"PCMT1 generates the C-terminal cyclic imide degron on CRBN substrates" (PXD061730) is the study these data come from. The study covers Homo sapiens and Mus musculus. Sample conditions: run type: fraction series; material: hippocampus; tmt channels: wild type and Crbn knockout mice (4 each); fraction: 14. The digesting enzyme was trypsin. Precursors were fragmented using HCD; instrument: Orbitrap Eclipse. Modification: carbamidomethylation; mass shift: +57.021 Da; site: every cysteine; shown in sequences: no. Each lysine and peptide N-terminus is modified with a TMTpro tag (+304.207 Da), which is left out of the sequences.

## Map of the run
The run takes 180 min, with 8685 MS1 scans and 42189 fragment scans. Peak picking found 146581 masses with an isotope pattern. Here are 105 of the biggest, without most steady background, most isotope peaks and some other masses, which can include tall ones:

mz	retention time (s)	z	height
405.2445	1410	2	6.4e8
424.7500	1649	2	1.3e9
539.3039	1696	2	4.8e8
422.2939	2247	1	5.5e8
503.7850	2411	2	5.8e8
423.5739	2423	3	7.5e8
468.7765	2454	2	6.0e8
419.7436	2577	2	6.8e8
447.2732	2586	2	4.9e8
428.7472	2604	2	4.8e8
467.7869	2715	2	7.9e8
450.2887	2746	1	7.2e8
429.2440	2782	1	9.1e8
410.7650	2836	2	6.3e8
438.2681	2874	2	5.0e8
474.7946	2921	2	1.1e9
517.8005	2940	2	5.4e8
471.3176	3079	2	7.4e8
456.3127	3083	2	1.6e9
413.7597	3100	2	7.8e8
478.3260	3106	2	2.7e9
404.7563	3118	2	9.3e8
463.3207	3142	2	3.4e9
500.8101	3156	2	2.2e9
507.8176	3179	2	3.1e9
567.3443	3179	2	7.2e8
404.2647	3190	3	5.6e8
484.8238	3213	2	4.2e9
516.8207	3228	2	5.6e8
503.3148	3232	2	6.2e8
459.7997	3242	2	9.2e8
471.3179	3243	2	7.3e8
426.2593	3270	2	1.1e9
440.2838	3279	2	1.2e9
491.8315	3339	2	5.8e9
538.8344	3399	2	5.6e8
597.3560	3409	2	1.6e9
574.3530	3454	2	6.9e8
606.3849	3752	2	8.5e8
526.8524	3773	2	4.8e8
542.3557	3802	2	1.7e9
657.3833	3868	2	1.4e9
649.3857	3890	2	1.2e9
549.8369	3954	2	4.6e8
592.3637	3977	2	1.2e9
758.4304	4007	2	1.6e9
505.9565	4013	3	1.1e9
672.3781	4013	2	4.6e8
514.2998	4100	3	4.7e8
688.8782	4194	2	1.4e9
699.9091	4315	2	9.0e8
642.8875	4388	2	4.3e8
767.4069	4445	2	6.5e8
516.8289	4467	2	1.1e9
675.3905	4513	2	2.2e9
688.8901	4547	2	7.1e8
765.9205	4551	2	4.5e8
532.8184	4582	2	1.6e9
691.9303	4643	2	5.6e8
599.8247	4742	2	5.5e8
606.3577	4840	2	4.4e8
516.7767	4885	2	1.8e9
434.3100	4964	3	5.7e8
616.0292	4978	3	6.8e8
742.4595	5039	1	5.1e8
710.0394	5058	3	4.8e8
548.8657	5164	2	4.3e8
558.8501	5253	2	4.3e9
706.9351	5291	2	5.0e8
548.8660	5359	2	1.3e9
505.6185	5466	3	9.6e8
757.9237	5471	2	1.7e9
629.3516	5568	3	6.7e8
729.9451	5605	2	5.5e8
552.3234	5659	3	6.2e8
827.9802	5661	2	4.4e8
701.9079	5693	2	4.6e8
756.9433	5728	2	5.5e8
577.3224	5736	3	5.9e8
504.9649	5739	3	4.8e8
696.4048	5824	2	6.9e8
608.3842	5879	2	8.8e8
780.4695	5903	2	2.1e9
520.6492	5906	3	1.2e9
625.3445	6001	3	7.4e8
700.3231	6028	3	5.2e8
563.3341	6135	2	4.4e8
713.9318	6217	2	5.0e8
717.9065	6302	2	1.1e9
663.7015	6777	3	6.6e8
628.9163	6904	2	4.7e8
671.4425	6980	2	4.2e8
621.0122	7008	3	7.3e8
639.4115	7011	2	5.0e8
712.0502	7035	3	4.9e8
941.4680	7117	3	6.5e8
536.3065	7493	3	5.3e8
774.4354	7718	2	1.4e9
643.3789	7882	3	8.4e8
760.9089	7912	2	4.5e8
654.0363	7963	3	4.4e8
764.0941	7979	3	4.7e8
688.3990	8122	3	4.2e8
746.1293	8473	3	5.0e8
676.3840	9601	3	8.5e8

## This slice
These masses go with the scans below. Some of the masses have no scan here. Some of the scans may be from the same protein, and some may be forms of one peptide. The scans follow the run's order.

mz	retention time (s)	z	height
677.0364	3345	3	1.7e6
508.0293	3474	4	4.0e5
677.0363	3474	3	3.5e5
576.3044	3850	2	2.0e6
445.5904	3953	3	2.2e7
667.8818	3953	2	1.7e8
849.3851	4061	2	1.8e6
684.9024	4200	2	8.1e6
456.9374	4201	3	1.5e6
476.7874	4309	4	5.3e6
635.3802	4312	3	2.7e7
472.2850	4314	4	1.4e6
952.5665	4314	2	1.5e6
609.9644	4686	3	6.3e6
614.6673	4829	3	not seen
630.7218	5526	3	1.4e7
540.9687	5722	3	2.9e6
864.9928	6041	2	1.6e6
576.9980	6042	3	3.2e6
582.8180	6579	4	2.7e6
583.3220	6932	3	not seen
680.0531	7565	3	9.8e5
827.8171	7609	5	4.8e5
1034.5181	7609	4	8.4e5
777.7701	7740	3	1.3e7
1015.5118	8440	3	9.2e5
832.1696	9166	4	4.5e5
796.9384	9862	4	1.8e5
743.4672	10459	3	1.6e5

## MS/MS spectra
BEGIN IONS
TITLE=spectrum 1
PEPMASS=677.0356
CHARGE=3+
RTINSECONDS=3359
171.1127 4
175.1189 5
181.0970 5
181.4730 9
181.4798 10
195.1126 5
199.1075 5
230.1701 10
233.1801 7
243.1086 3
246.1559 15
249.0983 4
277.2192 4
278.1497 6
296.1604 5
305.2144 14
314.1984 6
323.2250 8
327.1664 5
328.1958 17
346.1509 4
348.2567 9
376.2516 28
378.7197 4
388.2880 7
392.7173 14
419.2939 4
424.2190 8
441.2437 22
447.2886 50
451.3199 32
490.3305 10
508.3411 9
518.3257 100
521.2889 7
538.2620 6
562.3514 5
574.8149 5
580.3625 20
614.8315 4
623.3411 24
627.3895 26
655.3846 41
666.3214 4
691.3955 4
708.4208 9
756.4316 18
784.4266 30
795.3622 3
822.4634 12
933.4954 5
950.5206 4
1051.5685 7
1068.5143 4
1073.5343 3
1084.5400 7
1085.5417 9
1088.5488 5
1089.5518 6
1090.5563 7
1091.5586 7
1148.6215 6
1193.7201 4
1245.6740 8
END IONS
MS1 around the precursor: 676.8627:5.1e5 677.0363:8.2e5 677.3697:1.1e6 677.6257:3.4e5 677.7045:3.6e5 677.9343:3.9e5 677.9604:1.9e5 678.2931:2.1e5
Annotated peaks:
| m/z | ion |
|---|---|
| 451.3199 | y1 +K |
| 580.3625 | y2 +E |
| 708.4208 | y3 +Q |
| 822.4634 | y4 +N |
| 950.5206 | y5 +Q |
| 1051.5685 | y6 +T |
| 1148.6215 | y7 +P |
| 574.8149 | y7^2 |
| 1245.6740 | y8 +P |
| 623.3411 | y8^2 |
| 376.2516 | b1 +A |
| 447.2886 | b2 +A |
| 518.3257 | b3 +A |
| 655.3846 | b4 +H |
| 328.1958 | b4^2 |
| 784.4266 | b5 +E |
| 392.7173 | b5^2 |
| 441.2437 | b6^2 +P |
| 562.3514 | y2-H2O |
| 691.3955 | y3-NH3 |
| 933.4954 | y5-NH3 |
| 614.8315 | y8-NH3^2 |
| 348.2567 | a1 |
| 419.2939 | a2 |
| 490.3305 | a3 |
| 627.3895 | a4 |
| 756.4316 | a5 |
| 171.1127 | PT-CO internal |
| 181.0970 | PT-H2O internal |
| 195.1126 | PP internal |
| 199.1075 | PT internal |
| 243.1086 | QN internal |
| 278.1497 | PPT-H2O internal |
| 296.1604 | PPT internal |
| 327.1664 | PTQ internal |
| 424.2190 | PPTQ internal |
| 538.2620 | PPTQN internal |
| 666.3214 | PPTQNQ internal |
| 305.2144 | intact tag |
Peptide: AAAHEPPTQNQEK
Probability: 99%

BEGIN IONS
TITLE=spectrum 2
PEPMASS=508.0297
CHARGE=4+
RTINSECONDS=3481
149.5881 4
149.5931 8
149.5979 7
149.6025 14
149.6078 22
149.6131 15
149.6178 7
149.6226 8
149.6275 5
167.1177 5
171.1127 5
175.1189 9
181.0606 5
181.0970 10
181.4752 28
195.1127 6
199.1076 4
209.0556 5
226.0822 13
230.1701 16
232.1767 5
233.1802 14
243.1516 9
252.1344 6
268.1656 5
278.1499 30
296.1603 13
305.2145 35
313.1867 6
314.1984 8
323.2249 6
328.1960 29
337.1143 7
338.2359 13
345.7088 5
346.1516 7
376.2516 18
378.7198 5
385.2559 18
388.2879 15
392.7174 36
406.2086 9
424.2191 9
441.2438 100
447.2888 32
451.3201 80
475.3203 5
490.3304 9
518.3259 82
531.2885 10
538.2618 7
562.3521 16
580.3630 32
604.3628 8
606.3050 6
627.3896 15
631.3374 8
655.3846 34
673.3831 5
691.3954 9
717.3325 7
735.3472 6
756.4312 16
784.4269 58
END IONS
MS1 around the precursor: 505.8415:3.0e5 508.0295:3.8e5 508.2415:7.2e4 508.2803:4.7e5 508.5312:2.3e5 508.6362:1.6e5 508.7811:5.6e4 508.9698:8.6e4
Same neutral mass as scan 1, at another charge, but 2 min later. The peaks in common include scan 1's b3, b4, b4^2, b5, b5^2, b6^2, y1 and y2.
Annotated peaks:
| m/z | ion |
|---|---|
| 451.3201 | y1 +K |
| 580.3630 | y2 +E |
| 376.2516 | b1 +A |
| 447.2888 | b2 +A |
| 518.3259 | b3 +A |
| 655.3846 | b4 +H |
| 328.1960 | b4^2 |
| 784.4269 | b5 +E |
| 392.7174 | b5^2 |
| 441.2438 | b6^2 +P |
| 562.3521 | y2-H2O |
| 691.3954 | y3-NH3 |
| 345.7088 | y3-H2O^2 |
| 531.2885 | b8-H2O^2 |
| 490.3304 | a3 |
| 627.3896 | a4 |
| 756.4312 | a5 |
| 167.1177 | PP-CO internal |
| 171.1127 | PT-CO internal |
| 181.0970 | PT-H2O internal |
| 195.1127 | PP internal |
| 199.1076 | PT internal |
| 278.1499 | PPT-H2O internal |
| 296.1603 | PPT internal |
| 424.2191 | PPTQ internal |
| 538.2618 | PPTQN internal |
| 305.2145 | intact tag |
Peptide: AAAHEPPTQNQEK
Probability: 99%

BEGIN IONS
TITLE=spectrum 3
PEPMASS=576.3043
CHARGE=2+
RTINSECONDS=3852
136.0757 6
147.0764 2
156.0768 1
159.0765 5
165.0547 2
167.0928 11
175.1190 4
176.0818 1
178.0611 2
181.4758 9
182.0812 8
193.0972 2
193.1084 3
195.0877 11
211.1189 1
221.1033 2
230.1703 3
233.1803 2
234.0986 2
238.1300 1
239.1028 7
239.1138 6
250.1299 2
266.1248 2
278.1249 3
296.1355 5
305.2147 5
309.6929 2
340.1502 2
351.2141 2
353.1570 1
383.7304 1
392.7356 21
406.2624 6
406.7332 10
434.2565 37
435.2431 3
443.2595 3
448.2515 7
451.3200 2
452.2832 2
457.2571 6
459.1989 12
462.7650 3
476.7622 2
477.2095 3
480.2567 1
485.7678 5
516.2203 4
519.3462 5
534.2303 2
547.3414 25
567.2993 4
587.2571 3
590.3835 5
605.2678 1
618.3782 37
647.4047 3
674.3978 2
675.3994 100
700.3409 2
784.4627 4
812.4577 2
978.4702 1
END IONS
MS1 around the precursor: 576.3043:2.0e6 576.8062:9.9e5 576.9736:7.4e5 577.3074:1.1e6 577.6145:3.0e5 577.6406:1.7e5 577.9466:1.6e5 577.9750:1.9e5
Annotated peaks:
| m/z | ion |
|---|---|
| 182.0812 | y1 +Y |
| 239.1028 | y2 +G |
| 340.1502 | y3 +T |
| 477.2095 | y4 +H |
| 534.2303 | y5 +G |
| 605.2678 | y6 +A |
| 434.2565 | b1 +E |
| 547.3414 | b2 +L |
| 618.3782 | b3 +A |
| 675.3994 | b4 +G |
| 812.4577 | b5 +H |
| 406.7332 | b5^2 |
| 457.2571 | b6^2 +T |
| 485.7678 | b7^2 +G |
| 459.1989 | y4-H2O |
| 516.2203 | y5-H2O |
| 587.2571 | y6-H2O |
| 700.3409 | y7-H2O |
| 448.2515 | b6-H2O^2 |
| 476.7622 | b7-H2O^2 |
| 406.2624 | a1 |
| 519.3462 | a2 |
| 590.3835 | a3 |
| 647.4047 | a4 |
| 784.4627 | a5 |
| 567.2993 | parent-H2O^2 |
| 159.0765 | TG internal |
| 167.0928 | GH-CO internal |
| 195.0877 | GH internal |
| 211.1189 | HT-CO internal |
| 221.1033 | HT-H2O internal |
| 239.1138 | HT internal |
| 266.1248 | AGH internal |
| 278.1249 | GHT-H2O internal |
| 296.1355 | GHT internal |
| 353.1570 | GHTG internal |
| 136.0757 | Imm-Y |
| 305.2147 | intact tag |
Peptide: ELAGHTGY
Probability: 99%

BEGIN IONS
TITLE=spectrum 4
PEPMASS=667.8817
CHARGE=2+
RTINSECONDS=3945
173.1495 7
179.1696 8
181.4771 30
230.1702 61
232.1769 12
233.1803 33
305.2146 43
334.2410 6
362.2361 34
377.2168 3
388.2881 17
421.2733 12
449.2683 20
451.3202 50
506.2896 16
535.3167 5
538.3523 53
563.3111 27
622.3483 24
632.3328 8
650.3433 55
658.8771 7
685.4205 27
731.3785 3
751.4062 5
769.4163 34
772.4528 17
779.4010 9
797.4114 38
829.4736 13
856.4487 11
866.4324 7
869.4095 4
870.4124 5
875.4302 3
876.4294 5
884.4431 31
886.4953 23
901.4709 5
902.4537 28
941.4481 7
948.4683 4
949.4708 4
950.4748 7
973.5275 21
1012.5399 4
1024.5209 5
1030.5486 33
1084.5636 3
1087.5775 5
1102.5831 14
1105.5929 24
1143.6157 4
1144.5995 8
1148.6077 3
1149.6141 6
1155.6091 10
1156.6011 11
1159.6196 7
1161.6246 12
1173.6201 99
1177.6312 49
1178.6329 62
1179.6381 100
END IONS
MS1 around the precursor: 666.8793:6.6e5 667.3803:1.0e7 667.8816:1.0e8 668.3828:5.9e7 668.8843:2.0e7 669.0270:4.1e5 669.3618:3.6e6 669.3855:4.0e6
Annotated peaks:
| m/z | ion |
|---|---|
| 451.3202 | y1 +K |
| 538.3523 | y2 +S |
| 685.4205 | y3 +F |
| 772.4528 | y4 +S |
| 829.4736 | y5 +G |
| 886.4953 | y6 +G |
| 973.5275 | y7 +S |
| 362.2361 | b1 +G |
| 449.2683 | b2 +S |
| 506.2896 | b3 +G |
| 563.3111 | b4 +G |
| 650.3433 | b5 +S |
| 797.4114 | b6 +F |
| 884.4431 | b7 +S |
| 632.3328 | b5-H2O |
| 779.4010 | b6-H2O |
| 866.4324 | b7-H2O |
| 334.2410 | a1 |
| 421.2733 | a2 |
| 535.3167 | a4 |
| 622.3483 | a5 |
| 769.4163 | a6 |
| 856.4487 | a7 |
| 658.8771 | parent-H2O^2 |
| 305.2146 | intact tag |
Peptide: GSGGSFSK
Probability: 99%

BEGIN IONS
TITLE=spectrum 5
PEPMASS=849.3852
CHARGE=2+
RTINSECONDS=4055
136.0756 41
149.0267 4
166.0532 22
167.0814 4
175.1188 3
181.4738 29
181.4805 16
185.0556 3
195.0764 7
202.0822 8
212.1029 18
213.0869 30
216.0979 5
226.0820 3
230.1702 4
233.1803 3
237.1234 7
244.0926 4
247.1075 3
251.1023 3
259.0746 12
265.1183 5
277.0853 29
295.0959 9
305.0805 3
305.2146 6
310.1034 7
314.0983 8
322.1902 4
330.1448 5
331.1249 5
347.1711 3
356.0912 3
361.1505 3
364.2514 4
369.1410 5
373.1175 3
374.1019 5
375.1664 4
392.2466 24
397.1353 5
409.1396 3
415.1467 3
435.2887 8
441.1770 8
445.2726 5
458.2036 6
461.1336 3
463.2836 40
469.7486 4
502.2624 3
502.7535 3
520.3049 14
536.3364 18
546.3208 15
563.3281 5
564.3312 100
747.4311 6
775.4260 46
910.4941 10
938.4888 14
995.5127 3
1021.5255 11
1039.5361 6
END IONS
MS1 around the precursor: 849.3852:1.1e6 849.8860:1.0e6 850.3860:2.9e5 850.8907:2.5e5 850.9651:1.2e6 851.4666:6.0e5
Annotated peaks:
| m/z | ion |
|---|---|
| 166.0532 | y1 +M[Oxidation] |
| 295.0959 | y2 +E |
| 409.1396 | y3 +N |
| 392.2466 | b1 +S |
| 463.2836 | b2 +A |
| 564.3312 | b3 +T |
| 775.4260 | b5 +PN |
| 938.4888 | b6 +Y |
| 1039.5361 | b7 +T |
| 277.0853 | y2-H2O |
| 445.2726 | b2-H2O |
| 546.3208 | b3-H2O |
| 1021.5255 | b7-H2O |
| 364.2514 | a1 |
| 435.2887 | a2 |
| 536.3364 | a3 |
| 747.4311 | a5 |
| 910.4941 | a6 |
| 202.0822 | SN internal |
| 212.1029 | PN internal |
| 216.0979 | NE-CO internal |
| 226.0820 | NE-H2O internal |
| 237.1234 | YT-CO internal |
| 244.0926 | NE internal |
| 247.1075 | YT-H2O internal |
| 251.1023 | YS internal |
| 265.1183 | YT internal |
| 331.1249 | SNE internal |
| 375.1664 | PNY internal |
| 136.0756 | Imm-Y |
| 305.2146 | intact tag |
Peptide: SATPNYTYSNEM[Oxidation]
Probability: 99%

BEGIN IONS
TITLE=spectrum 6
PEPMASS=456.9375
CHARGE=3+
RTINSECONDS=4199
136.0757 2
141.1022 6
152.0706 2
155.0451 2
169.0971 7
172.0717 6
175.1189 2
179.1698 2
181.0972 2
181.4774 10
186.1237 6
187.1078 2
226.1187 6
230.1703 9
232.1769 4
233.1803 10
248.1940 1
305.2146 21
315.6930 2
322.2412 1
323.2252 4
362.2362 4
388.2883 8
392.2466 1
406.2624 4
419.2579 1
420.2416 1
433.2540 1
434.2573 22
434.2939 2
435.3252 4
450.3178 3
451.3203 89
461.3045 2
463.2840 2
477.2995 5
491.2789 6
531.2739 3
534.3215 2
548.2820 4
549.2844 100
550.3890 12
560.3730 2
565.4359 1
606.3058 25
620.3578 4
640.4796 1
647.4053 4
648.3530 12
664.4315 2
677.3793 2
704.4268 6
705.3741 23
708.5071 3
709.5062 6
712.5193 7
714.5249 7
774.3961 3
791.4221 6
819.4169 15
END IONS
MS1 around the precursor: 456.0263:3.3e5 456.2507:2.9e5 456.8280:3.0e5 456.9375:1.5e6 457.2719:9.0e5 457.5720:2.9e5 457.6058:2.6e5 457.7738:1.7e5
Annotated peaks:
| m/z | ion |
|---|---|
| 451.3203 | y1 +K |
| 550.3890 | y2 +V |
| 664.4315 | y3 +N |
| 434.2573 | b1 +E |
| 549.2844 | b2 +D |
| 648.3530 | b3 +V |
| 705.3741 | b4 +G |
| 819.4169 | b5 +N |
| 434.2939 | y1-NH3 |
| 647.4053 | y3-NH3 |
| 704.4268 | y4-NH3 |
| 531.2739 | b2-H2O |
| 406.2624 | a1 |
| 620.3578 | a3 |
| 677.3793 | a4 |
| 791.4221 | a5 |
| 172.0717 | GN internal |
| 305.2146 | intact tag |
Peptide: EDVGNVK
Probability: 98%

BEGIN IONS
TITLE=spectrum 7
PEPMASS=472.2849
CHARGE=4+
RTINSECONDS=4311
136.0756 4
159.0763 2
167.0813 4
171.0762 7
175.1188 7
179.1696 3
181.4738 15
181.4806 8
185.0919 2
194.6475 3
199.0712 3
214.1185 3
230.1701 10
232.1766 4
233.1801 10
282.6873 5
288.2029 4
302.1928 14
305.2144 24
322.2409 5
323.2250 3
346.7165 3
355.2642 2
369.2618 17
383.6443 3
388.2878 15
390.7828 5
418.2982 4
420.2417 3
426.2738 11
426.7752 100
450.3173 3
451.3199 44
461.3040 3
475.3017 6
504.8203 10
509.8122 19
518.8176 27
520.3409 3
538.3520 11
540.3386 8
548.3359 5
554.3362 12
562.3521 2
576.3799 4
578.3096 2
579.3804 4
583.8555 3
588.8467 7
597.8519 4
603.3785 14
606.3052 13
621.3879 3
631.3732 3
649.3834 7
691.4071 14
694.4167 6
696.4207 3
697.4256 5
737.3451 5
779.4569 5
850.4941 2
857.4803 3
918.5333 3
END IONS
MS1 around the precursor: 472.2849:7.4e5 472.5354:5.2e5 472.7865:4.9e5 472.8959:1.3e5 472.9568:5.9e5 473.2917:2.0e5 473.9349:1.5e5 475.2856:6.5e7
Annotated peaks:
| m/z | ion |
|---|---|
| 451.3199 | y1 +K |
| 538.3520 | y2 +S |
| 621.3879 | y3 +T[Dehydrated] |
| 346.7165 | y4^2 +A |
| 779.4569 | y5 +S |
| 850.4941 | y6 +A |
| 369.2618 | b1^2 +K |
| 426.7752 | b2^2 +D |
| 475.3017 | b3^2 +P |
| 518.8176 | b4^2 +S |
| 554.3362 | b5^2 +A |
| 597.8519 | b6^2 +S |
| 520.3409 | y2-H2O |
| 603.3785 | y3-H2O |
| 302.1928 | y3-H2O^2 |
| 509.8122 | b4-H2O^2 |
| 588.8467 | b6-H2O^2 |
| 159.0763 | SA internal |
| 167.0813 | PS-H2O internal |
| 171.0762 | T[Dehydrated]S internal |
| 185.0919 | PS internal |
| 305.2144 | intact tag |
Peptide: KDPSASAT[Dehydrated]SK
Probability: 80%

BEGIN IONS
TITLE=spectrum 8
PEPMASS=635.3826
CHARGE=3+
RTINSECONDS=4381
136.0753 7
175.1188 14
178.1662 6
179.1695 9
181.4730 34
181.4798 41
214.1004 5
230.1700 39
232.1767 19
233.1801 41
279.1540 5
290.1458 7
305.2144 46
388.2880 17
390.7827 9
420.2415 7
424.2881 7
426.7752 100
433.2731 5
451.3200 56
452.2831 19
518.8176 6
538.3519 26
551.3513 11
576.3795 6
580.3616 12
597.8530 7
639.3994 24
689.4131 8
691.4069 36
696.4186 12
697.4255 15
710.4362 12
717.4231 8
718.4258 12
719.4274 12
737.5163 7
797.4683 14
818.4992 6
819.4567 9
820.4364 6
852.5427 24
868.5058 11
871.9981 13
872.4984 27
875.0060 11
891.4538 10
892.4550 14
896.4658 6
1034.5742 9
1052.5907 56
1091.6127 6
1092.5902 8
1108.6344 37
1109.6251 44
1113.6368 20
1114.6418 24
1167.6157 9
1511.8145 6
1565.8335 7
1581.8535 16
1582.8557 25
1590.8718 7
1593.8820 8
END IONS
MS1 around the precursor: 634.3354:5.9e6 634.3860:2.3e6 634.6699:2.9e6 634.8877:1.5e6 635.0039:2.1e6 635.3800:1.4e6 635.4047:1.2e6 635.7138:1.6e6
Annotated peaks:
| m/z | ion |
|---|---|
| 451.3200 | y1 +K |
| 538.3519 | y2 +S |
| 639.3994 | y3 +T |
| 710.4362 | y4 +A |
| 797.4683 | y5 +S |
| 868.5058 | y6 +A |
| 1052.5907 | y8 +PS |
| 1167.6157 | y9 +D |
| 737.5163 | b1 +K |
| 852.5427 | b2 +D |
| 426.7752 | b2^2 |
| 518.8176 | b4^2 +PS |
| 597.8530 | b6^2 +AS |
| 1034.5742 | y8-H2O |
| 305.2144 | intact tag |
Peptide: KDPSASATSK
Probability: 99%

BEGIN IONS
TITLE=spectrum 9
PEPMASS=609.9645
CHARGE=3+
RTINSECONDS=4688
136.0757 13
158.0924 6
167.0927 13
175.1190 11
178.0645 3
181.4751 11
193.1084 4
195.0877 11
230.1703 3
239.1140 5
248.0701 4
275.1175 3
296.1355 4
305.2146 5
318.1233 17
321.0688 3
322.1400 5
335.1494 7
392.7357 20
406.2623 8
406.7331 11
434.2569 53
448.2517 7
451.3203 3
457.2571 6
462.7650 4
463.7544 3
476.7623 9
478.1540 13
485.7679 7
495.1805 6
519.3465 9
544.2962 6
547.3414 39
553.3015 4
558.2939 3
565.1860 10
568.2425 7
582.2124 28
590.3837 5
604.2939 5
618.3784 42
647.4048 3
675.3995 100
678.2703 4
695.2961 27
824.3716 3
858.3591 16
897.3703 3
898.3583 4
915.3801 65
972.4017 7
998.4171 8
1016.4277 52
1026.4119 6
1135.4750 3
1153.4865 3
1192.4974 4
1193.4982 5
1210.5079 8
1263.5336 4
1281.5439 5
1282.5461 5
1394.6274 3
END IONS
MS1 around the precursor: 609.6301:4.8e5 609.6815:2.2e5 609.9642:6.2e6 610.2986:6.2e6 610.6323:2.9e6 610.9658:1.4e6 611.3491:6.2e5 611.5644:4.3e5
Compared with scan 3, the neutral mass is about 676.28 Da heavier. Recurring here: that scan's b1, b2, b3, b4, b5^2, b6^2 and b7^2. Moved by the same mass: that scan's y1 to 858.3591 (y6 here), y2 to 915.3801 (y7 here), y3 to 1016.4277 (y8 here), y4 to 1153.4865 (y9 here), y5 to 1210.5079 (y10 here).
Annotated peaks:
| m/z | ion |
|---|---|
| 175.1190 | y1 +R |
| 335.1494 | y2 +C |
| 495.1805 | y3 +C |
| 582.2124 | y4 +S |
| 695.2961 | y5 +L |
| 858.3591 | y6 +Y |
| 915.3801 | y7 +G |
| 1016.4277 | y8 +T |
| 1153.4865 | y9 +H |
| 1210.5079 | y10 +G |
| 1281.5439 | y11 +A |
| 1394.6274 | y12 +L |
| 434.2569 | b1 +E |
| 547.3414 | b2 +L |
| 618.3784 | b3 +A |
| 675.3995 | b4 +G |
| 406.7331 | b5^2 +H |
| 457.2571 | b6^2 +T |
| 485.7679 | b7^2 +G |
| 158.0924 | y1-NH3 |
| 318.1233 | y2-NH3 |
| 478.1540 | y3-NH3 |
| 565.1860 | y4-NH3 |
| 678.2703 | y5-NH3 |
| 897.3703 | y7-H2O |
| 898.3583 | y7-NH3 |
| 998.4171 | y8-H2O |
| 1135.4750 | y9-H2O |
| 568.2425 | y9-H2O^2 |
| 1192.4974 | y10-H2O |
| 1263.5336 | y11-H2O |
| 448.2517 | b6-H2O^2 |
| 476.7623 | b7-H2O^2 |
| 558.2939 | b8-H2O^2 |
| 406.2623 | a1 |
| 519.3465 | a2 |
| 590.3837 | a3 |
| 647.4048 | a4 |
| 604.2939 | parent-NH3^3 |
| 167.0927 | GH-CO internal |
| 195.0877 | GH internal |
| 239.1140 | HT internal |
| 248.0701 | SC internal |
| 296.1355 | GHT internal |
| 321.0688 | CC internal |
| 322.1400 | TGY internal |
| 136.0757 | Imm-Y |
| 305.2146 | intact tag |
| 1193.4982 | y10-H2O isotope |
| 1282.5461 | y11 isotope |
Peptide: ELAGHTGYLSCCR
Probability: 99%

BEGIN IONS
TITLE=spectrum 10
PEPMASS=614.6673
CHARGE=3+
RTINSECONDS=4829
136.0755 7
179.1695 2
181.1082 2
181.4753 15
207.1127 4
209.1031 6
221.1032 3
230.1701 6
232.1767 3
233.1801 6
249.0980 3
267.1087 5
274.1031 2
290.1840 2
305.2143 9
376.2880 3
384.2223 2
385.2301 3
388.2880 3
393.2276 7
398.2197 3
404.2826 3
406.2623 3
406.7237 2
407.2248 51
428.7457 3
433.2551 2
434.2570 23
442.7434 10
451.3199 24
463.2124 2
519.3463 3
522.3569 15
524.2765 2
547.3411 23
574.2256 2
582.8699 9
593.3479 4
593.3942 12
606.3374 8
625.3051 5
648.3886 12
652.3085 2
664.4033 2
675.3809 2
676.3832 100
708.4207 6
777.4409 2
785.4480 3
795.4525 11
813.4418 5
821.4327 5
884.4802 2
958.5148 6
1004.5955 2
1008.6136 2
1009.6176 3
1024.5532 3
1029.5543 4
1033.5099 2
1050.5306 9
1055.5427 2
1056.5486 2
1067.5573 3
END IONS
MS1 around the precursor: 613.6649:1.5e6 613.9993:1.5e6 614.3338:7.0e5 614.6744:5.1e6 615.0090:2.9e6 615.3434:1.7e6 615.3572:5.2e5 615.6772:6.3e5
Annotated peaks:
| m/z | ion |
|---|---|
| 451.3199 | y1 +K |
| 522.3569 | y2 +A |
| 593.3942 | y3 +A |
| 708.4207 | y4 +D |
| 795.4525 | y5 +S |
| 958.5148 | y6 +Y |
| 1029.5543 | y7 +A |
| 434.2570 | b1 +E |
| 547.3411 | b2 +I |
| 676.3832 | b3 +E |
| 813.4418 | b4 +H |
| 407.2248 | b4^2 |
| 884.4802 | b5 +A |
| 442.7434 | b5^2 |
| 524.2765 | b6^2 +Y |
| 625.3051 | b8^2 +SD |
| 777.4409 | y5-H2O |
| 398.2197 | b4-H2O^2 |
| 406.2623 | a1 |
| 519.3463 | a2 |
| 648.3886 | a3 |
| 785.4480 | a4 |
| 181.1082 | HA-CO internal |
| 209.1031 | HA internal |
| 249.0980 | EH-H2O internal |
| 267.1087 | EH internal |
| 274.1031 | SDA internal |
| 136.0755 | Imm-Y |
| 305.2143 | intact tag |
Peptide: EIEHAYSDAAK
Probability: 99%

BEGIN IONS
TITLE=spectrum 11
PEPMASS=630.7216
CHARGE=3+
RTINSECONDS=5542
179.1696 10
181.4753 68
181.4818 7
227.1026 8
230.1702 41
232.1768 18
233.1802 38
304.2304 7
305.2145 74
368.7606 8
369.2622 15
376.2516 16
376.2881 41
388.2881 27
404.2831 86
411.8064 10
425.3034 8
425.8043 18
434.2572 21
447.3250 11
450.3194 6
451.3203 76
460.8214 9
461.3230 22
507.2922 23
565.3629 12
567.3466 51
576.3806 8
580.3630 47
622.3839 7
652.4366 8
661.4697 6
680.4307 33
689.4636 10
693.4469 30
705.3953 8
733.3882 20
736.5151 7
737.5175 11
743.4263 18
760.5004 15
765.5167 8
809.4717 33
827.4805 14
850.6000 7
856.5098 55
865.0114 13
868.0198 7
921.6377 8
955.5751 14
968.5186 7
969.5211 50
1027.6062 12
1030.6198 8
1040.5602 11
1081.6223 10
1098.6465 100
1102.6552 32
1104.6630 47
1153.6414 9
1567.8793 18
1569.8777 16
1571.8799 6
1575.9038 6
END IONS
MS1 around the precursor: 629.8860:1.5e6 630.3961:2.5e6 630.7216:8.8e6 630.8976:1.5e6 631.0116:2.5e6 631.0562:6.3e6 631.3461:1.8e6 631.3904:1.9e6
Annotated peaks:
| m/z | ion |
|---|---|
| 451.3203 | y1 +K |
| 580.3630 | y2 +E |
| 743.4263 | y3 +Y |
| 969.5211 | y5 +PE |
| 1040.5602 | y6 +A |
| 1153.6414 | y7 +L |
| 737.5175 | b1 +K |
| 369.2622 | b1^2 |
| 850.6000 | b2 +L |
| 425.8043 | b2^2 |
| 921.6377 | b3 +A |
| 461.3230 | b3^2 |
| 565.3629 | b5-H2O^2 |
| 305.2145 | intact tag |
Peptide: KLAPEYEK
Probability: 99%

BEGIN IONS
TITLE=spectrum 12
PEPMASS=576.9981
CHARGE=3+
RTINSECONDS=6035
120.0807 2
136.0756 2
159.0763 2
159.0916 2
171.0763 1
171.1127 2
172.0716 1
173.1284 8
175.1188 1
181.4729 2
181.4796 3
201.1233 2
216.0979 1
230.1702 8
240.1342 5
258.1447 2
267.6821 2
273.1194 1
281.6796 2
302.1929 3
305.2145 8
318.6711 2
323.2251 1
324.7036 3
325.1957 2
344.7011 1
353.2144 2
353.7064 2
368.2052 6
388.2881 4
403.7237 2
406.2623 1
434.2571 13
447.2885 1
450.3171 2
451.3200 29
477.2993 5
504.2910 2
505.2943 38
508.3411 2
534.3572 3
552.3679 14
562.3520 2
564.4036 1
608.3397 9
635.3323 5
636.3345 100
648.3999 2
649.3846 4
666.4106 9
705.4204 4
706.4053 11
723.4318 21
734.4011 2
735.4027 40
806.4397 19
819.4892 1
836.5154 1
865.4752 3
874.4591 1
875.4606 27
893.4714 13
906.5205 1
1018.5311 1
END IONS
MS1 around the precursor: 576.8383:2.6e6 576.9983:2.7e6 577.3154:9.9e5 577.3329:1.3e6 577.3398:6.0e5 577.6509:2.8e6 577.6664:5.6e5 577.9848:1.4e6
Annotated peaks:
| m/z | ion |
|---|---|
| 451.3200 | y1 +K |
| 552.3679 | y2 +T |
| 666.4106 | y3 +N |
| 723.4318 | y4 +G |
| 836.5154 | y5 +L |
| 434.2571 | b1 +E |
| 505.2943 | b2 +A |
| 636.3345 | b3 +M |
| 735.4027 | b4 +V |
| 806.4397 | b5 +A |
| 893.4714 | b6 +S |
| 534.3572 | y2-H2O |
| 267.6821 | y2-H2O^2 |
| 648.3999 | y3-H2O |
| 649.3846 | y3-NH3 |
| 324.7036 | y3-H2O^2 |
| 325.1957 | y3-NH3^2 |
| 705.4204 | y4-H2O |
| 706.4053 | y4-NH3 |
| 353.2144 | y4-H2O^2 |
| 353.7064 | y4-NH3^2 |
| 819.4892 | y5-NH3 |
| 906.5205 | y6-NH3 |
| 875.4606 | b6-H2O |
| 406.2623 | a1 |
| 477.2993 | a2 |
| 608.3397 | a3 |
| 865.4752 | a6 |
| 159.0763 | AS internal |
| 171.1127 | VA internal |
| 172.0716 | GN internal |
| 173.1284 | SL-CO internal |
| 201.1233 | SL internal |
| 216.0979 | NT internal |
| 240.1342 | VAS-H2O internal |
| 258.1447 | VAS internal |
| 273.1194 | GNT internal |
| 305.2145 | intact tag |
Peptide: EAMVASLGNTK
Probability: 99%

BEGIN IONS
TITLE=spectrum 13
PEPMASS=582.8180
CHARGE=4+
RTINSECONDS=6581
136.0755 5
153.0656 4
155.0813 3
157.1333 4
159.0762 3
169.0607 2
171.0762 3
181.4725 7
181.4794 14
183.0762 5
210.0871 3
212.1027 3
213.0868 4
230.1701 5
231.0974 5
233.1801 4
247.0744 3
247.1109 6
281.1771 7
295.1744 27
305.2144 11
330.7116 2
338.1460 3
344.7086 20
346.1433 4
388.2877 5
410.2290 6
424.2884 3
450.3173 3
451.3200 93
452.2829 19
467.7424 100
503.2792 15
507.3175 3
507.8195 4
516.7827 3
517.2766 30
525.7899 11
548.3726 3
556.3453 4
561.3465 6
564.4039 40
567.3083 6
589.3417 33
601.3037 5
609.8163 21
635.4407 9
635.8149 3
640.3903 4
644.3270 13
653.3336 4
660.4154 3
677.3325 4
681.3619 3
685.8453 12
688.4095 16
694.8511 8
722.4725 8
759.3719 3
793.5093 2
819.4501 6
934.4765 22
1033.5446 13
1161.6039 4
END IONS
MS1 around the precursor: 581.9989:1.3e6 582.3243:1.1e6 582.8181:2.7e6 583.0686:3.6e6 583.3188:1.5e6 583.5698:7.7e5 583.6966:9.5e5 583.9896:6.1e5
Annotated peaks:
| m/z | ion |
|---|---|
| 451.3200 | y1 +K |
| 564.4039 | y2 +I |
| 635.4407 | y3 +A |
| 722.4725 | y4 +S |
| 793.5093 | y5 +A |
| 452.2829 | b1 +F |
| 589.3417 | b2 +H |
| 295.1744 | b2^2 |
| 688.4095 | b3 +V |
| 344.7086 | b3^2 |
| 819.4501 | b4 +M |
| 410.2290 | b4^2 |
| 934.4765 | b5 +D |
| 467.7424 | b5^2 |
| 1033.5446 | b6 +V |
| 517.2766 | b6^2 |
| 1161.6039 | b7 +Q |
| 609.8163 | b8^2 +G |
| 653.3336 | b9^2 +S |
| 601.3037 | b8-NH3^2 |
| 644.3270 | b9-H2O^2 |
| 694.8511 | b10-H2O^2 |
| 759.3719 | b11-H2O^2 |
| 424.2884 | a1 |
| 561.3465 | a2 |
| 660.4154 | a3 |
| 159.0762 | AS internal |
| 213.0868 | TE-H2O internal |
| 231.0974 | TE internal |
| 247.0744 | MD internal |
| 346.1433 | VMD internal |
| 305.2144 | intact tag |
Peptide: FHVMDVQGSTEASAIK
Probability: 99%

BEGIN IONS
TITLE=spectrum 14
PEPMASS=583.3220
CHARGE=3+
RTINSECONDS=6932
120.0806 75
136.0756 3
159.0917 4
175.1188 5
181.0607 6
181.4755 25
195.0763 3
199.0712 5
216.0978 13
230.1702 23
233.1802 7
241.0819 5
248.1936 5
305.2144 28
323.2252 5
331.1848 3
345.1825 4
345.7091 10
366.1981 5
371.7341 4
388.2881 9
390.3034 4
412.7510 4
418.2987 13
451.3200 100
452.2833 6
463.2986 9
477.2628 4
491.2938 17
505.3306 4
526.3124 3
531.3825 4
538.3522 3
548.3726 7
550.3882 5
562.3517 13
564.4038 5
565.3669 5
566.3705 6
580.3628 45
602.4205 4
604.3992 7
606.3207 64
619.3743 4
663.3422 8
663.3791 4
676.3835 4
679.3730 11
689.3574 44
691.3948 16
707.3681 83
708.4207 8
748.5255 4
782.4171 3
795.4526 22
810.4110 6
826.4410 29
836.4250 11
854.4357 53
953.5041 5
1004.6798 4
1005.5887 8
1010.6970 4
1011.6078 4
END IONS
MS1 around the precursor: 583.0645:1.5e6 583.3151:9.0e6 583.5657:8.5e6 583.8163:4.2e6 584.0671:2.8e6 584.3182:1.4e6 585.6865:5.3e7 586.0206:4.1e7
Annotated peaks:
| m/z | ion |
|---|---|
| 451.3200 | y1 +K |
| 580.3628 | y2 +E |
| 708.4207 | y3 +Q |
| 795.4526 | y4 +S |
| 491.2938 | b1 +W |
| 606.3207 | b2 +D |
| 707.3681 | b3 +T |
| 854.4357 | b4 +F |
| 953.5041 | b5 +V |
| 562.3517 | y2-H2O |
| 691.3948 | y3-NH3 |
| 345.7091 | y3-H2O^2 |
| 689.3574 | b3-H2O |
| 836.4250 | b4-H2O |
| 463.2986 | a1 |
| 679.3730 | a3 |
| 826.4410 | a4 |
| 216.0978 | SQ internal |
| 120.0806 | Imm-F |
| 159.0917 | Imm-W |
| 305.2144 | intact tag |
Peptide: WDTFVSQEK
Probability: 99%

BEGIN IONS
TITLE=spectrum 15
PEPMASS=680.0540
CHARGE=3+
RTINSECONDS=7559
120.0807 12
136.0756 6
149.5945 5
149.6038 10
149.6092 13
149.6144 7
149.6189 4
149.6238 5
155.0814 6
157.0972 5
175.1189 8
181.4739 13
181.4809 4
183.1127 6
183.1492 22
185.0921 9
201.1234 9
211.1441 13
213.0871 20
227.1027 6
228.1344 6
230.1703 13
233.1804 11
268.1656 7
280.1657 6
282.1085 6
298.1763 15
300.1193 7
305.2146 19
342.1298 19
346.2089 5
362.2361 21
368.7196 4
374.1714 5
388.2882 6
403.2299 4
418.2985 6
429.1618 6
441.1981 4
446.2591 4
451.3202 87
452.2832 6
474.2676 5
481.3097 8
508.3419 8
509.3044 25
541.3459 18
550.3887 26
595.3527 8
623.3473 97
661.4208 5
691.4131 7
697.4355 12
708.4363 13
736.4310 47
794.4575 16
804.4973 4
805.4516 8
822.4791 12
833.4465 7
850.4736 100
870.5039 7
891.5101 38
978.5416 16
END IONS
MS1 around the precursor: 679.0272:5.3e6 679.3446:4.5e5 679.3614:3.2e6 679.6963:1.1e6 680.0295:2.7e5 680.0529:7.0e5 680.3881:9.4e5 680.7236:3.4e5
Annotated peaks:
| m/z | ion |
|---|---|
| 451.3202 | y1 +K |
| 550.3887 | y2 +V |
| 794.4575 | y4 +DE |
| 891.5101 | y5 +P |
| 446.2591 | y5^2 |
| 978.5416 | y6 +S |
| 362.2361 | b1 +G |
| 509.3044 | b2 +F |
| 623.3473 | b3 +N |
| 736.4310 | b4 +L |
| 850.4736 | b5 +N |
| 661.4208 | y3-H2O |
| 833.4465 | b5-NH3 |
| 481.3097 | a2 |
| 595.3527 | a3 |
| 708.4363 | a4 |
| 822.4791 | a5 |
| 157.0972 | SP-CO internal |
| 183.1127 | LS-H2O internal |
| 183.1492 | PL-CO internal |
| 185.0921 | SP internal |
| 201.1234 | LS internal |
| 211.1441 | PL internal |
| 213.0871 | PD internal |
| 228.1344 | NL internal |
| 280.1657 | PLS-H2O internal |
| 282.1085 | SPD-H2O internal |
| 298.1763 | PLS internal |
| 300.1193 | SPD internal |
| 342.1298 | PDE internal |
| 429.1618 | SPDE internal |
| 441.1981 | PDEV internal |
| 120.0807 | Imm-F |
| 305.2146 | intact tag |
Peptide: GFNLNPLSPDEVK
Probability: 99%

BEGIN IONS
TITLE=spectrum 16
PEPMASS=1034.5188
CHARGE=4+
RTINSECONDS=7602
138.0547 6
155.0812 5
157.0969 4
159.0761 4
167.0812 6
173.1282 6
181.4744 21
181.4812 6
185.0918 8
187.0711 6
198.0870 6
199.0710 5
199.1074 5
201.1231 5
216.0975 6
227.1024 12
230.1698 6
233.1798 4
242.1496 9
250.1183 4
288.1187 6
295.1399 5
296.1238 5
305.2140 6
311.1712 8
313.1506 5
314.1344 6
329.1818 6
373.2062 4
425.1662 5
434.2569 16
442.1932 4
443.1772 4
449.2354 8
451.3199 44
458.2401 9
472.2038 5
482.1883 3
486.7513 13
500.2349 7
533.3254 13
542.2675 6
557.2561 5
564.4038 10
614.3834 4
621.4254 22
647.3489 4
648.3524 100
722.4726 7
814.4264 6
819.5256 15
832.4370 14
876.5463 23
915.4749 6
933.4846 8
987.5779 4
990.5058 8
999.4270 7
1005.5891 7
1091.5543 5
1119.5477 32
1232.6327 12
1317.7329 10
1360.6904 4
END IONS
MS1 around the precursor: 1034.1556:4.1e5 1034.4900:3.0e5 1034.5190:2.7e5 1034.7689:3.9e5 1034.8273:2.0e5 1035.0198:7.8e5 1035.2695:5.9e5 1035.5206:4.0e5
Annotated peaks:
| m/z | ion |
|---|---|
| 451.3199 | y1 +K |
| 564.4038 | y2 +L |
| 621.4254 | y3 +G |
| 722.4726 | y4 +T |
| 819.5256 | y5 +P |
| 876.5463 | y6 +G |
| 1005.5891 | y7 +E |
| 1317.7329 | y10 +PSQ |
| 434.2569 | b1 +E |
| 533.3254 | b2 +V |
| 648.3524 | b3 +D |
| 832.4370 | b5 +PS |
| 933.4846 | b6 +T |
| 990.5058 | b7 +G |
| 1119.5477 | b8 +E |
| 1232.6327 | b9 +L |
| 1360.6904 | b10 +Q |
| 987.5779 | y7-H2O |
| 814.4264 | b5-H2O |
| 915.4749 | b6-H2O |
| 1091.5543 | a8 |
| 155.0812 | GP internal |
| 157.0969 | PS-CO internal |
| 159.0761 | TG internal |
| 167.0812 | PS-H2O internal |
| 173.1282 | SL-CO internal |
| 185.0918 | PS internal |
| 187.0711 | GE internal |
| 198.0870 | QS-H2O internal |
| 199.1074 | PT internal |
| 201.1231 | SL internal |
| 216.0975 | QS internal |
| 227.1024 | PE internal |
| 242.1496 | LQ internal |
| 288.1187 | TGE internal |
| 295.1399 | PSQ-H2O internal |
| 296.1238 | PES-H2O internal |
| 311.1712 | LQS-H2O internal |
| 313.1506 | PSQ internal |
| 314.1344 | PES internal |
| 329.1818 | LQS internal |
| 442.1932 | PSQE internal |
| 443.1772 | PESE internal |
| 472.2038 | PSTGE internal |
| 500.2349 | PSSLD internal |
| 305.2140 | intact tag |
Peptide: EVDPSTGELQSLQMPESEGPSSLDPSQEGPTGLK
Probability: 99%

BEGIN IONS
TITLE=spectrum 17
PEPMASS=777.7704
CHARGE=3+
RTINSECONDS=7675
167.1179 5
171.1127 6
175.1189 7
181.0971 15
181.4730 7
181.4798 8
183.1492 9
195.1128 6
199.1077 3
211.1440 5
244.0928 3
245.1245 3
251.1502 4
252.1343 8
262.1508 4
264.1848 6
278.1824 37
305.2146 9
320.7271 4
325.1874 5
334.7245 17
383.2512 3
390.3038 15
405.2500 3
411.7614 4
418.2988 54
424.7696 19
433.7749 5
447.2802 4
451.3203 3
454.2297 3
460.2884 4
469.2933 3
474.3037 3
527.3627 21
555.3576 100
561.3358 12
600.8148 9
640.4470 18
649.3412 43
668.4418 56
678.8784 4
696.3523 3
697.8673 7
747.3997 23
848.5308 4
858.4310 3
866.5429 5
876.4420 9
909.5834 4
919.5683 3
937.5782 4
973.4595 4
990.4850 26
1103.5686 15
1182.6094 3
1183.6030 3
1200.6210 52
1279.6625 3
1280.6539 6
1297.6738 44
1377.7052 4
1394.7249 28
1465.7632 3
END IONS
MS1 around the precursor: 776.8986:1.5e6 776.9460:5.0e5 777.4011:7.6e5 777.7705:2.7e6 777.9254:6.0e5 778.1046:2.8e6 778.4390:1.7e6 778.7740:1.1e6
Annotated peaks:
| m/z | ion |
|---|---|
| 175.1189 | y1 +R |
| 262.1508 | y2 +S |
| 474.3037 | y4 +LV |
| 561.3358 | y5 +S |
| 747.3997 | y7 +GE |
| 876.4420 | y8 +E |
| 990.4850 | y9 +N |
| 1103.5686 | y10 +L |
| 1200.6210 | y11 +P |
| 600.8148 | y11^2 |
| 1297.6738 | y12 +P |
| 649.3412 | y12^2 |
| 1394.7249 | y13 +P |
| 697.8673 | y13^2 |
| 1465.7632 | y14 +A |
| 418.2988 | b1 +L |
| 555.3576 | b2 +H |
| 278.1824 | b2^2 |
| 668.4418 | b3 +L |
| 334.7245 | b3^2 |
| 383.2512 | b4^2 +P |
| 866.5429 | b5 +T |
| 433.7749 | b5^2 |
| 937.5782 | b6 +A |
| 469.2933 | b6^2 |
| 245.1245 | y2-NH3 |
| 858.4310 | y8-H2O |
| 973.4595 | y9-NH3 |
| 1182.6094 | y11-H2O |
| 1183.6030 | y11-NH3 |
| 1279.6625 | y12-H2O |
| 1280.6539 | y12-NH3 |
| 1377.7052 | y13-NH3 |
| 848.5308 | b5-H2O |
| 424.7696 | b5-H2O^2 |
| 919.5683 | b6-H2O |
| 460.2884 | b6-H2O^2 |
| 390.3038 | a1 |
| 527.3627 | a2 |
| 640.4470 | a3 |
| 909.5834 | a6 |
| 167.1179 | PP-CO internal |
| 171.1127 | PT-CO internal |
| 181.0971 | PT-H2O internal |
| 183.1492 | LP-CO internal |
| 195.1128 | PP internal |
| 199.1077 | PT internal |
| 211.1440 | LP internal |
| 244.0928 | NE internal |
| 251.1502 | HL internal |
| 325.1874 | PLN internal |
| 405.2500 | PPPL internal |
| 454.2297 | PLNE internal |
| 305.2146 | intact tag |
Peptide: LHLPTAPPPLNEGESLVSR
Probability: 99%

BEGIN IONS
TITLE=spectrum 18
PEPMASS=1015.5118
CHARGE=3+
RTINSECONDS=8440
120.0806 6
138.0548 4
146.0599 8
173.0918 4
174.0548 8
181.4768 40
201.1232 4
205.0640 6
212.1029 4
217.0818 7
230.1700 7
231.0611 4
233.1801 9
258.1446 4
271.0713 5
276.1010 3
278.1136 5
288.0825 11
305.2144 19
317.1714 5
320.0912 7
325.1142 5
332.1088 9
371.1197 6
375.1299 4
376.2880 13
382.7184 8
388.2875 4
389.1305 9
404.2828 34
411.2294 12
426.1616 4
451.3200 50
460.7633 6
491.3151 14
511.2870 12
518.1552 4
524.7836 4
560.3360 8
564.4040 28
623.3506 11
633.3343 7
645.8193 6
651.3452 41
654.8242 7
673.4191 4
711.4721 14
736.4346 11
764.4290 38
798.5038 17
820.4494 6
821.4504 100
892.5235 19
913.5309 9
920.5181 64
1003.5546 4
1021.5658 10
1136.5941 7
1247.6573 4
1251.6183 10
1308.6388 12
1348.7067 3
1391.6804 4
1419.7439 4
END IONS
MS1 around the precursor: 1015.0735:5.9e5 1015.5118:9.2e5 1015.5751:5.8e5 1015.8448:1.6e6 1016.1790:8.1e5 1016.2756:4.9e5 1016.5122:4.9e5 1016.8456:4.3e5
Annotated peaks:
| m/z | ion |
|---|---|
| 451.3200 | y1 +K |
| 564.4040 | y2 +L |
| 711.4721 | y3 +F |
| 798.5038 | y4 +S |
| 913.5309 | y5 +D |
| 1247.6573 | y8 +GSW[Trp->Kynurenin] |
| 1348.7067 | y9 +T |
| 1419.7439 | y10 +A |
| 404.2828 | b1 +V |
| 491.3151 | b2 +S |
| 651.3452 | b3 +C |
| 764.4290 | b4 +L |
| 821.4504 | b5 +G |
| 920.5181 | b6 +V |
| 1021.5658 | b7 +T |
| 1136.5941 | b8 +D |
| 1251.6183 | b9 +D |
| 1308.6388 | b10 +G |
| 633.3343 | b3-H2O |
| 1003.5546 | b7-H2O |
| 1391.6804 | b11-CH4SO |
| 376.2880 | a1 |
| 623.3506 | a3 |
| 736.4346 | a4 |
| 892.5235 | a6 |
| 173.0918 | AT internal |
| 201.1232 | VT internal |
| 205.0640 | GM[Oxidation] internal |
| 217.0818 | TD internal |
| 231.0611 | DD internal |
| 258.1446 | GVT internal |
| 276.1010 | GM[Oxidation]A internal |
| 278.1136 | SW[Trp->Kynurenin] internal |
| 288.0825 | DDG internal |
| 320.0912 | DGM[Oxidation] internal |
| 332.1088 | TDD internal |
| 389.1305 | TDDG internal |
| 120.0806 | Imm-F |
| 305.2144 | intact tag |
Peptide: VSCLGVTDDGM[Oxidation]AVATGSW[Trp->Kynurenin]DSFLK
Probability: 85%

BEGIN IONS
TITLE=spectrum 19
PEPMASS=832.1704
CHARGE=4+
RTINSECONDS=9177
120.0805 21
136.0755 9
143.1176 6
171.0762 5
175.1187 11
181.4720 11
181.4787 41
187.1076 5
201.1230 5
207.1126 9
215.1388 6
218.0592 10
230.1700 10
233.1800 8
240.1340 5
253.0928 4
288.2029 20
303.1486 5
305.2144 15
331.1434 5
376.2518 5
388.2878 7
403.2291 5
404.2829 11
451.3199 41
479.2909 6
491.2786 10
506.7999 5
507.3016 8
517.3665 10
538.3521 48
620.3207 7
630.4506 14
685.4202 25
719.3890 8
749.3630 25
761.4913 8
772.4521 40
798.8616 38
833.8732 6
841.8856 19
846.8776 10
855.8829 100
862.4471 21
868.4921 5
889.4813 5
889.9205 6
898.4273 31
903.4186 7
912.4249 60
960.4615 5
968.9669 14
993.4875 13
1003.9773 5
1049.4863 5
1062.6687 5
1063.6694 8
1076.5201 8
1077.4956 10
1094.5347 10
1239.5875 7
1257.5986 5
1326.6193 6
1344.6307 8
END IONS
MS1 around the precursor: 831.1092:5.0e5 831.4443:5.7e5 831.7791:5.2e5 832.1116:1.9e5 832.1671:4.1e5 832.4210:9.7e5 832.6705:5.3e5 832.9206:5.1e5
Annotated peaks:
| m/z | ion |
|---|---|
| 451.3199 | y1 +K |
| 538.3521 | y2 +S |
| 685.4202 | y3 +F |
| 772.4521 | y4 +S |
| 376.2518 | b1 +A |
| 491.2786 | b2 +D |
| 620.3207 | b3 +Q[Deamidated] |
| 749.3630 | b4 +E |
| 862.4471 | b5 +L |
| 993.4875 | b6 +M |
| 1094.5347 | b7 +T |
| 1257.5986 | b8 +Y |
| 1344.6307 | b9 +S |
| 798.8616 | b11^2 +HD |
| 855.8829 | b12^2 +N |
| 912.4249 | b13^2 +I |
| 968.9669 | b14^2 +I |
| 1077.4956 | b16^2 +CG |
| 1076.5201 | b7-H2O |
| 1239.5875 | b8-H2O |
| 1326.6193 | b9-H2O |
| 846.8776 | b12-H2O^2 |
| 903.4186 | b13-H2O^2 |
| 960.4615 | b14-NH3^2 |
| 187.1076 | SV internal |
| 215.1388 | IT internal |
| 218.0592 | CG internal |
| 253.0928 | HD internal |
| 331.1434 | ICG internal |
| 120.0805 | Imm-F |
| 136.0755 | Imm-Y |
| 305.2144 | intact tag |
Peptide: ADQ[Deamidated]ELMTYSHDNIICGITSVSFSK
Probability: 99%

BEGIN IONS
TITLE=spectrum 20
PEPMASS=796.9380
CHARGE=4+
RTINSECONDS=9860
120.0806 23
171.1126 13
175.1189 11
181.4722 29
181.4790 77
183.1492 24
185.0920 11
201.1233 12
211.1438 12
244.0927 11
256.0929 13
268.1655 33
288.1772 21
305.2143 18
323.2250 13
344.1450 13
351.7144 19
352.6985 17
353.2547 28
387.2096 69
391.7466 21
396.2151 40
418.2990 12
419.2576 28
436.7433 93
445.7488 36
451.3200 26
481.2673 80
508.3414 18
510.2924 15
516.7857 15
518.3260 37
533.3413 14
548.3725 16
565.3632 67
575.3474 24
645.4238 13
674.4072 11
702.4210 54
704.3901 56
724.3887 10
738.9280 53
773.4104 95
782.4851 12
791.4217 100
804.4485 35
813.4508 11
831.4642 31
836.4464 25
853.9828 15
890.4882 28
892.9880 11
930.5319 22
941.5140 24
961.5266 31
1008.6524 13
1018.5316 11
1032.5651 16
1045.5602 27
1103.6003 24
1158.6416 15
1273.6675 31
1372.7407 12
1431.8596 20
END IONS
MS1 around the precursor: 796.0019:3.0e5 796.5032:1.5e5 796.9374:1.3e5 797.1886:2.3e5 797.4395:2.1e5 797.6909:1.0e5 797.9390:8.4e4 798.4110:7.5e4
Annotated peaks:
| m/z | ion |
|---|---|
| 451.3200 | y1 +K |
| 508.3414 | y2 +G |
| 565.3632 | y3 +G |
| 702.4210 | y4 +H |
| 351.7144 | y4^2 |
| 831.4642 | y5 +E |
| 930.5319 | y6 +V |
| 1045.5602 | y7 +D |
| 1158.6416 | y8 +I |
| 1273.6675 | y9 +D |
| 1372.7407 | y10 +V |
| 836.4464 | y13^2 +GIE |
| 892.9880 | y14^2 +L |
| 941.5140 | y15^2 +P |
| 419.2576 | b1 +N |
| 518.3260 | b2 +V |
| 575.3474 | b3 +G |
| 704.3901 | b4 +E |
| 791.4217 | b5 +S |
| 890.4882 | b6 +V |
| 961.5266 | b7 +A |
| 1032.5651 | b8 +A |
| 1103.6003 | b9 +A |
| 813.4508 | y5-H2O |
| 773.4104 | b5-H2O |
| 171.1126 | VA internal |
| 183.1492 | PL-CO internal |
| 185.0920 | SP internal |
| 201.1233 | LS internal |
| 211.1438 | PL internal |
| 268.1655 | PLG internal |
| 344.1450 | EVD internal |
| 510.2924 | PLGIE internal |
| 305.2143 | intact tag |
Peptide: NVGESVAAALSPLGIEVDIDVEHGGK
Probability: 99%

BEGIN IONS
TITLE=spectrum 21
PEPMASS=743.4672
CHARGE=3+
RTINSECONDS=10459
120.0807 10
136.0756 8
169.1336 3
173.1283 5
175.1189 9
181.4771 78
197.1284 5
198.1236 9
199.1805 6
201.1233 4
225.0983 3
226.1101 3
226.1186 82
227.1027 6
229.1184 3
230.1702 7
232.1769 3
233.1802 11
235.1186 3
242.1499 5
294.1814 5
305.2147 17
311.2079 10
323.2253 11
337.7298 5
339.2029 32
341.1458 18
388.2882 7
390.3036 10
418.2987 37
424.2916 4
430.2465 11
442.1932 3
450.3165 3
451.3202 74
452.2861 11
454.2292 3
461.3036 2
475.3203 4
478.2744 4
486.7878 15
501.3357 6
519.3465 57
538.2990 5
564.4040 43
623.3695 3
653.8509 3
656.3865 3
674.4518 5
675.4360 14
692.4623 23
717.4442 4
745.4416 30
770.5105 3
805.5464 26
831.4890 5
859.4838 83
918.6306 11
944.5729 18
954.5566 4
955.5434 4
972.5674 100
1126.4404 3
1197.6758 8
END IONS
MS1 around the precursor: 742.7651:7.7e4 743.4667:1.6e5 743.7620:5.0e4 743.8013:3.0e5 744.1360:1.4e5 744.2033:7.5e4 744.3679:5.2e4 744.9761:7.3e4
Annotated peaks:
| m/z | ion |
|---|---|
| 451.3202 | y1 +K |
| 564.4040 | y2 +L |
| 692.4623 | y3 +Q |
| 805.5464 | y4 +L |
| 918.6306 | y5 +L |
| 418.2987 | b1 +I |
| 519.3465 | b2 +T |
| 745.4416 | b4 +PE |
| 859.4838 | b5 +N |
| 972.5674 | b6 +L |
| 1197.6758 | b8 +PQ |
| 674.4518 | y3-H2O |
| 675.4360 | y3-NH3 |
| 501.3357 | b2-H2O |
| 954.5566 | b6-H2O |
| 955.5434 | b6-NH3 |
| 390.3036 | a1 |
| 717.4442 | a4 |
| 831.4890 | a5 |
| 944.5729 | a6 |
| 198.1236 | PQ-CO internal |
| 226.1186 | PQ internal |
| 227.1027 | PE internal |
| 242.1499 | QI internal |
| 339.2029 | LPQ internal |
| 341.1458 | PEN internal |
| 442.1932 | TPEN internal |
| 452.2861 | LPQI internal |
| 454.2292 | PENL internal |
| 305.2147 | intact tag |
Peptide: ITPENLPQILLQLK
Probability: 99%

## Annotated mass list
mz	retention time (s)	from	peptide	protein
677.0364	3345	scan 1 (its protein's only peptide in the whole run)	AAAHEPPTQNQEK	Tars3 (rests on one peptide)
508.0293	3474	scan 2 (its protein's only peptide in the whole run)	AAAHEPPTQNQEK	Tars3 (rests on one peptide)
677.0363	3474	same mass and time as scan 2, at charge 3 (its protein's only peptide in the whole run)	AAAHEPPTQNQEK	Tars3 (rests on one peptide)
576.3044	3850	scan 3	ELAGHTGY	Gnb1
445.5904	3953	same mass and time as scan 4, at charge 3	GSGGSFSK	Scamp5
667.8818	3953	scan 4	GSGGSFSK	Scamp5
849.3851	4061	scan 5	SATPNYTYSNEM[Oxidation]	Scamp5
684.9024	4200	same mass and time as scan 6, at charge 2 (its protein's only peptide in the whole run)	EDVGNVK	Ttll12 (rests on one peptide)
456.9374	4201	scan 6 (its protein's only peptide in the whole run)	EDVGNVK	Ttll12 (rests on one peptide)
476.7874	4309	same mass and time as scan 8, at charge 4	KDPSASATSK	Matr3
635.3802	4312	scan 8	KDPSASATSK	Matr3
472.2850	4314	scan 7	KDPSASAT[Dehydrated]SK (uncertain)	Matr3, if the peptide is right
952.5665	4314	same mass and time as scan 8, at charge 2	KDPSASATSK	Matr3
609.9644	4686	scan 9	ELAGHTGYLSCCR	Gnb1
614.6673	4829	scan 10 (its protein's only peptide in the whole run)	EIEHAYSDAAK	Clic6 (rests on one peptide)
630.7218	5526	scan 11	KLAPEYEK	Pdia4
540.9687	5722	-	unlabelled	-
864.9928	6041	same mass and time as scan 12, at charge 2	EAMVASLGNTK	Ak5
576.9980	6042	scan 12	EAMVASLGNTK	Ak5
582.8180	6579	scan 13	FHVMDVQGSTEASAIK	Pdia4
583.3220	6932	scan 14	WDTFVSQEK	Ak5
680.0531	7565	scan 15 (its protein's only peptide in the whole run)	GFNLNPLSPDEVK	Pdrg1 (rests on one peptide)
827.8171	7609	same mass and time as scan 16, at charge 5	EVDPSTGELQSLQMPESEGPSSLDPSQEGPTGLK	Sqstm1
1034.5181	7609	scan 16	EVDPSTGELQSLQMPESEGPSSLDPSQEGPTGLK	Sqstm1
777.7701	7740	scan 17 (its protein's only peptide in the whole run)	LHLPTAPPPLNEGESLVSR	Ank2 (or a close relative) (rests on one peptide)
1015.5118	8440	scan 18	VSCLGVTDDGM[Oxidation]AVATGSW[Trp->Kynurenin]DSFLK	Gnb1 (or a close relative)
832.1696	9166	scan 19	ADQ[Deamidated]ELMTYSHDNIICGITSVSFSK	Gnb1
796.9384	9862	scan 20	NVGESVAAALSPLGIEVDIDVEHGGK	Sqstm1
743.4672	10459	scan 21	ITPENLPQILLQLK	Matr3

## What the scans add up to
- Scans 3, 9, 18 and 19: 4 peptides of Guanine nucleotide-binding protein G(I)/G(S)/G(T) subunit beta-1 (Gnb1, P62874). These scans cover residues 138-150, 257-280 and 315-337 of its 340 residues. 1 of the peptides could also come from a close relative.
- Scans 4 and 5: 2 peptides of Secretory carrier-associated membrane protein 5 (Scamp5, Q9JKD3). These scans cover residues 178-185 and 224-235 of its 235 residues.
- Scans 8 and 21: 2 peptides of Matrin-3 (Matr3, Q8K310). These scans cover residues 133-146 and 701-710 of its 846 residues. Scan 7 may belong here too.
- Scans 11 and 13: 2 peptides of Protein disulfide-isomerase A4 (Pdia4, P08003). These scans cover residues 204-211 and 364-379 of its 638 residues.
- Scans 12 and 14: 2 peptides of Adenylate kinase isoenzyme 5 (Ak5, Q920P5). These scans cover residues 56-64 and 446-456 of its 562 residues.
- Scans 16 and 20: 2 peptides of Sequestosome-1 (Sqstm1, Q64337). These scans cover residues 239-264 and 347-380 of its 442 residues.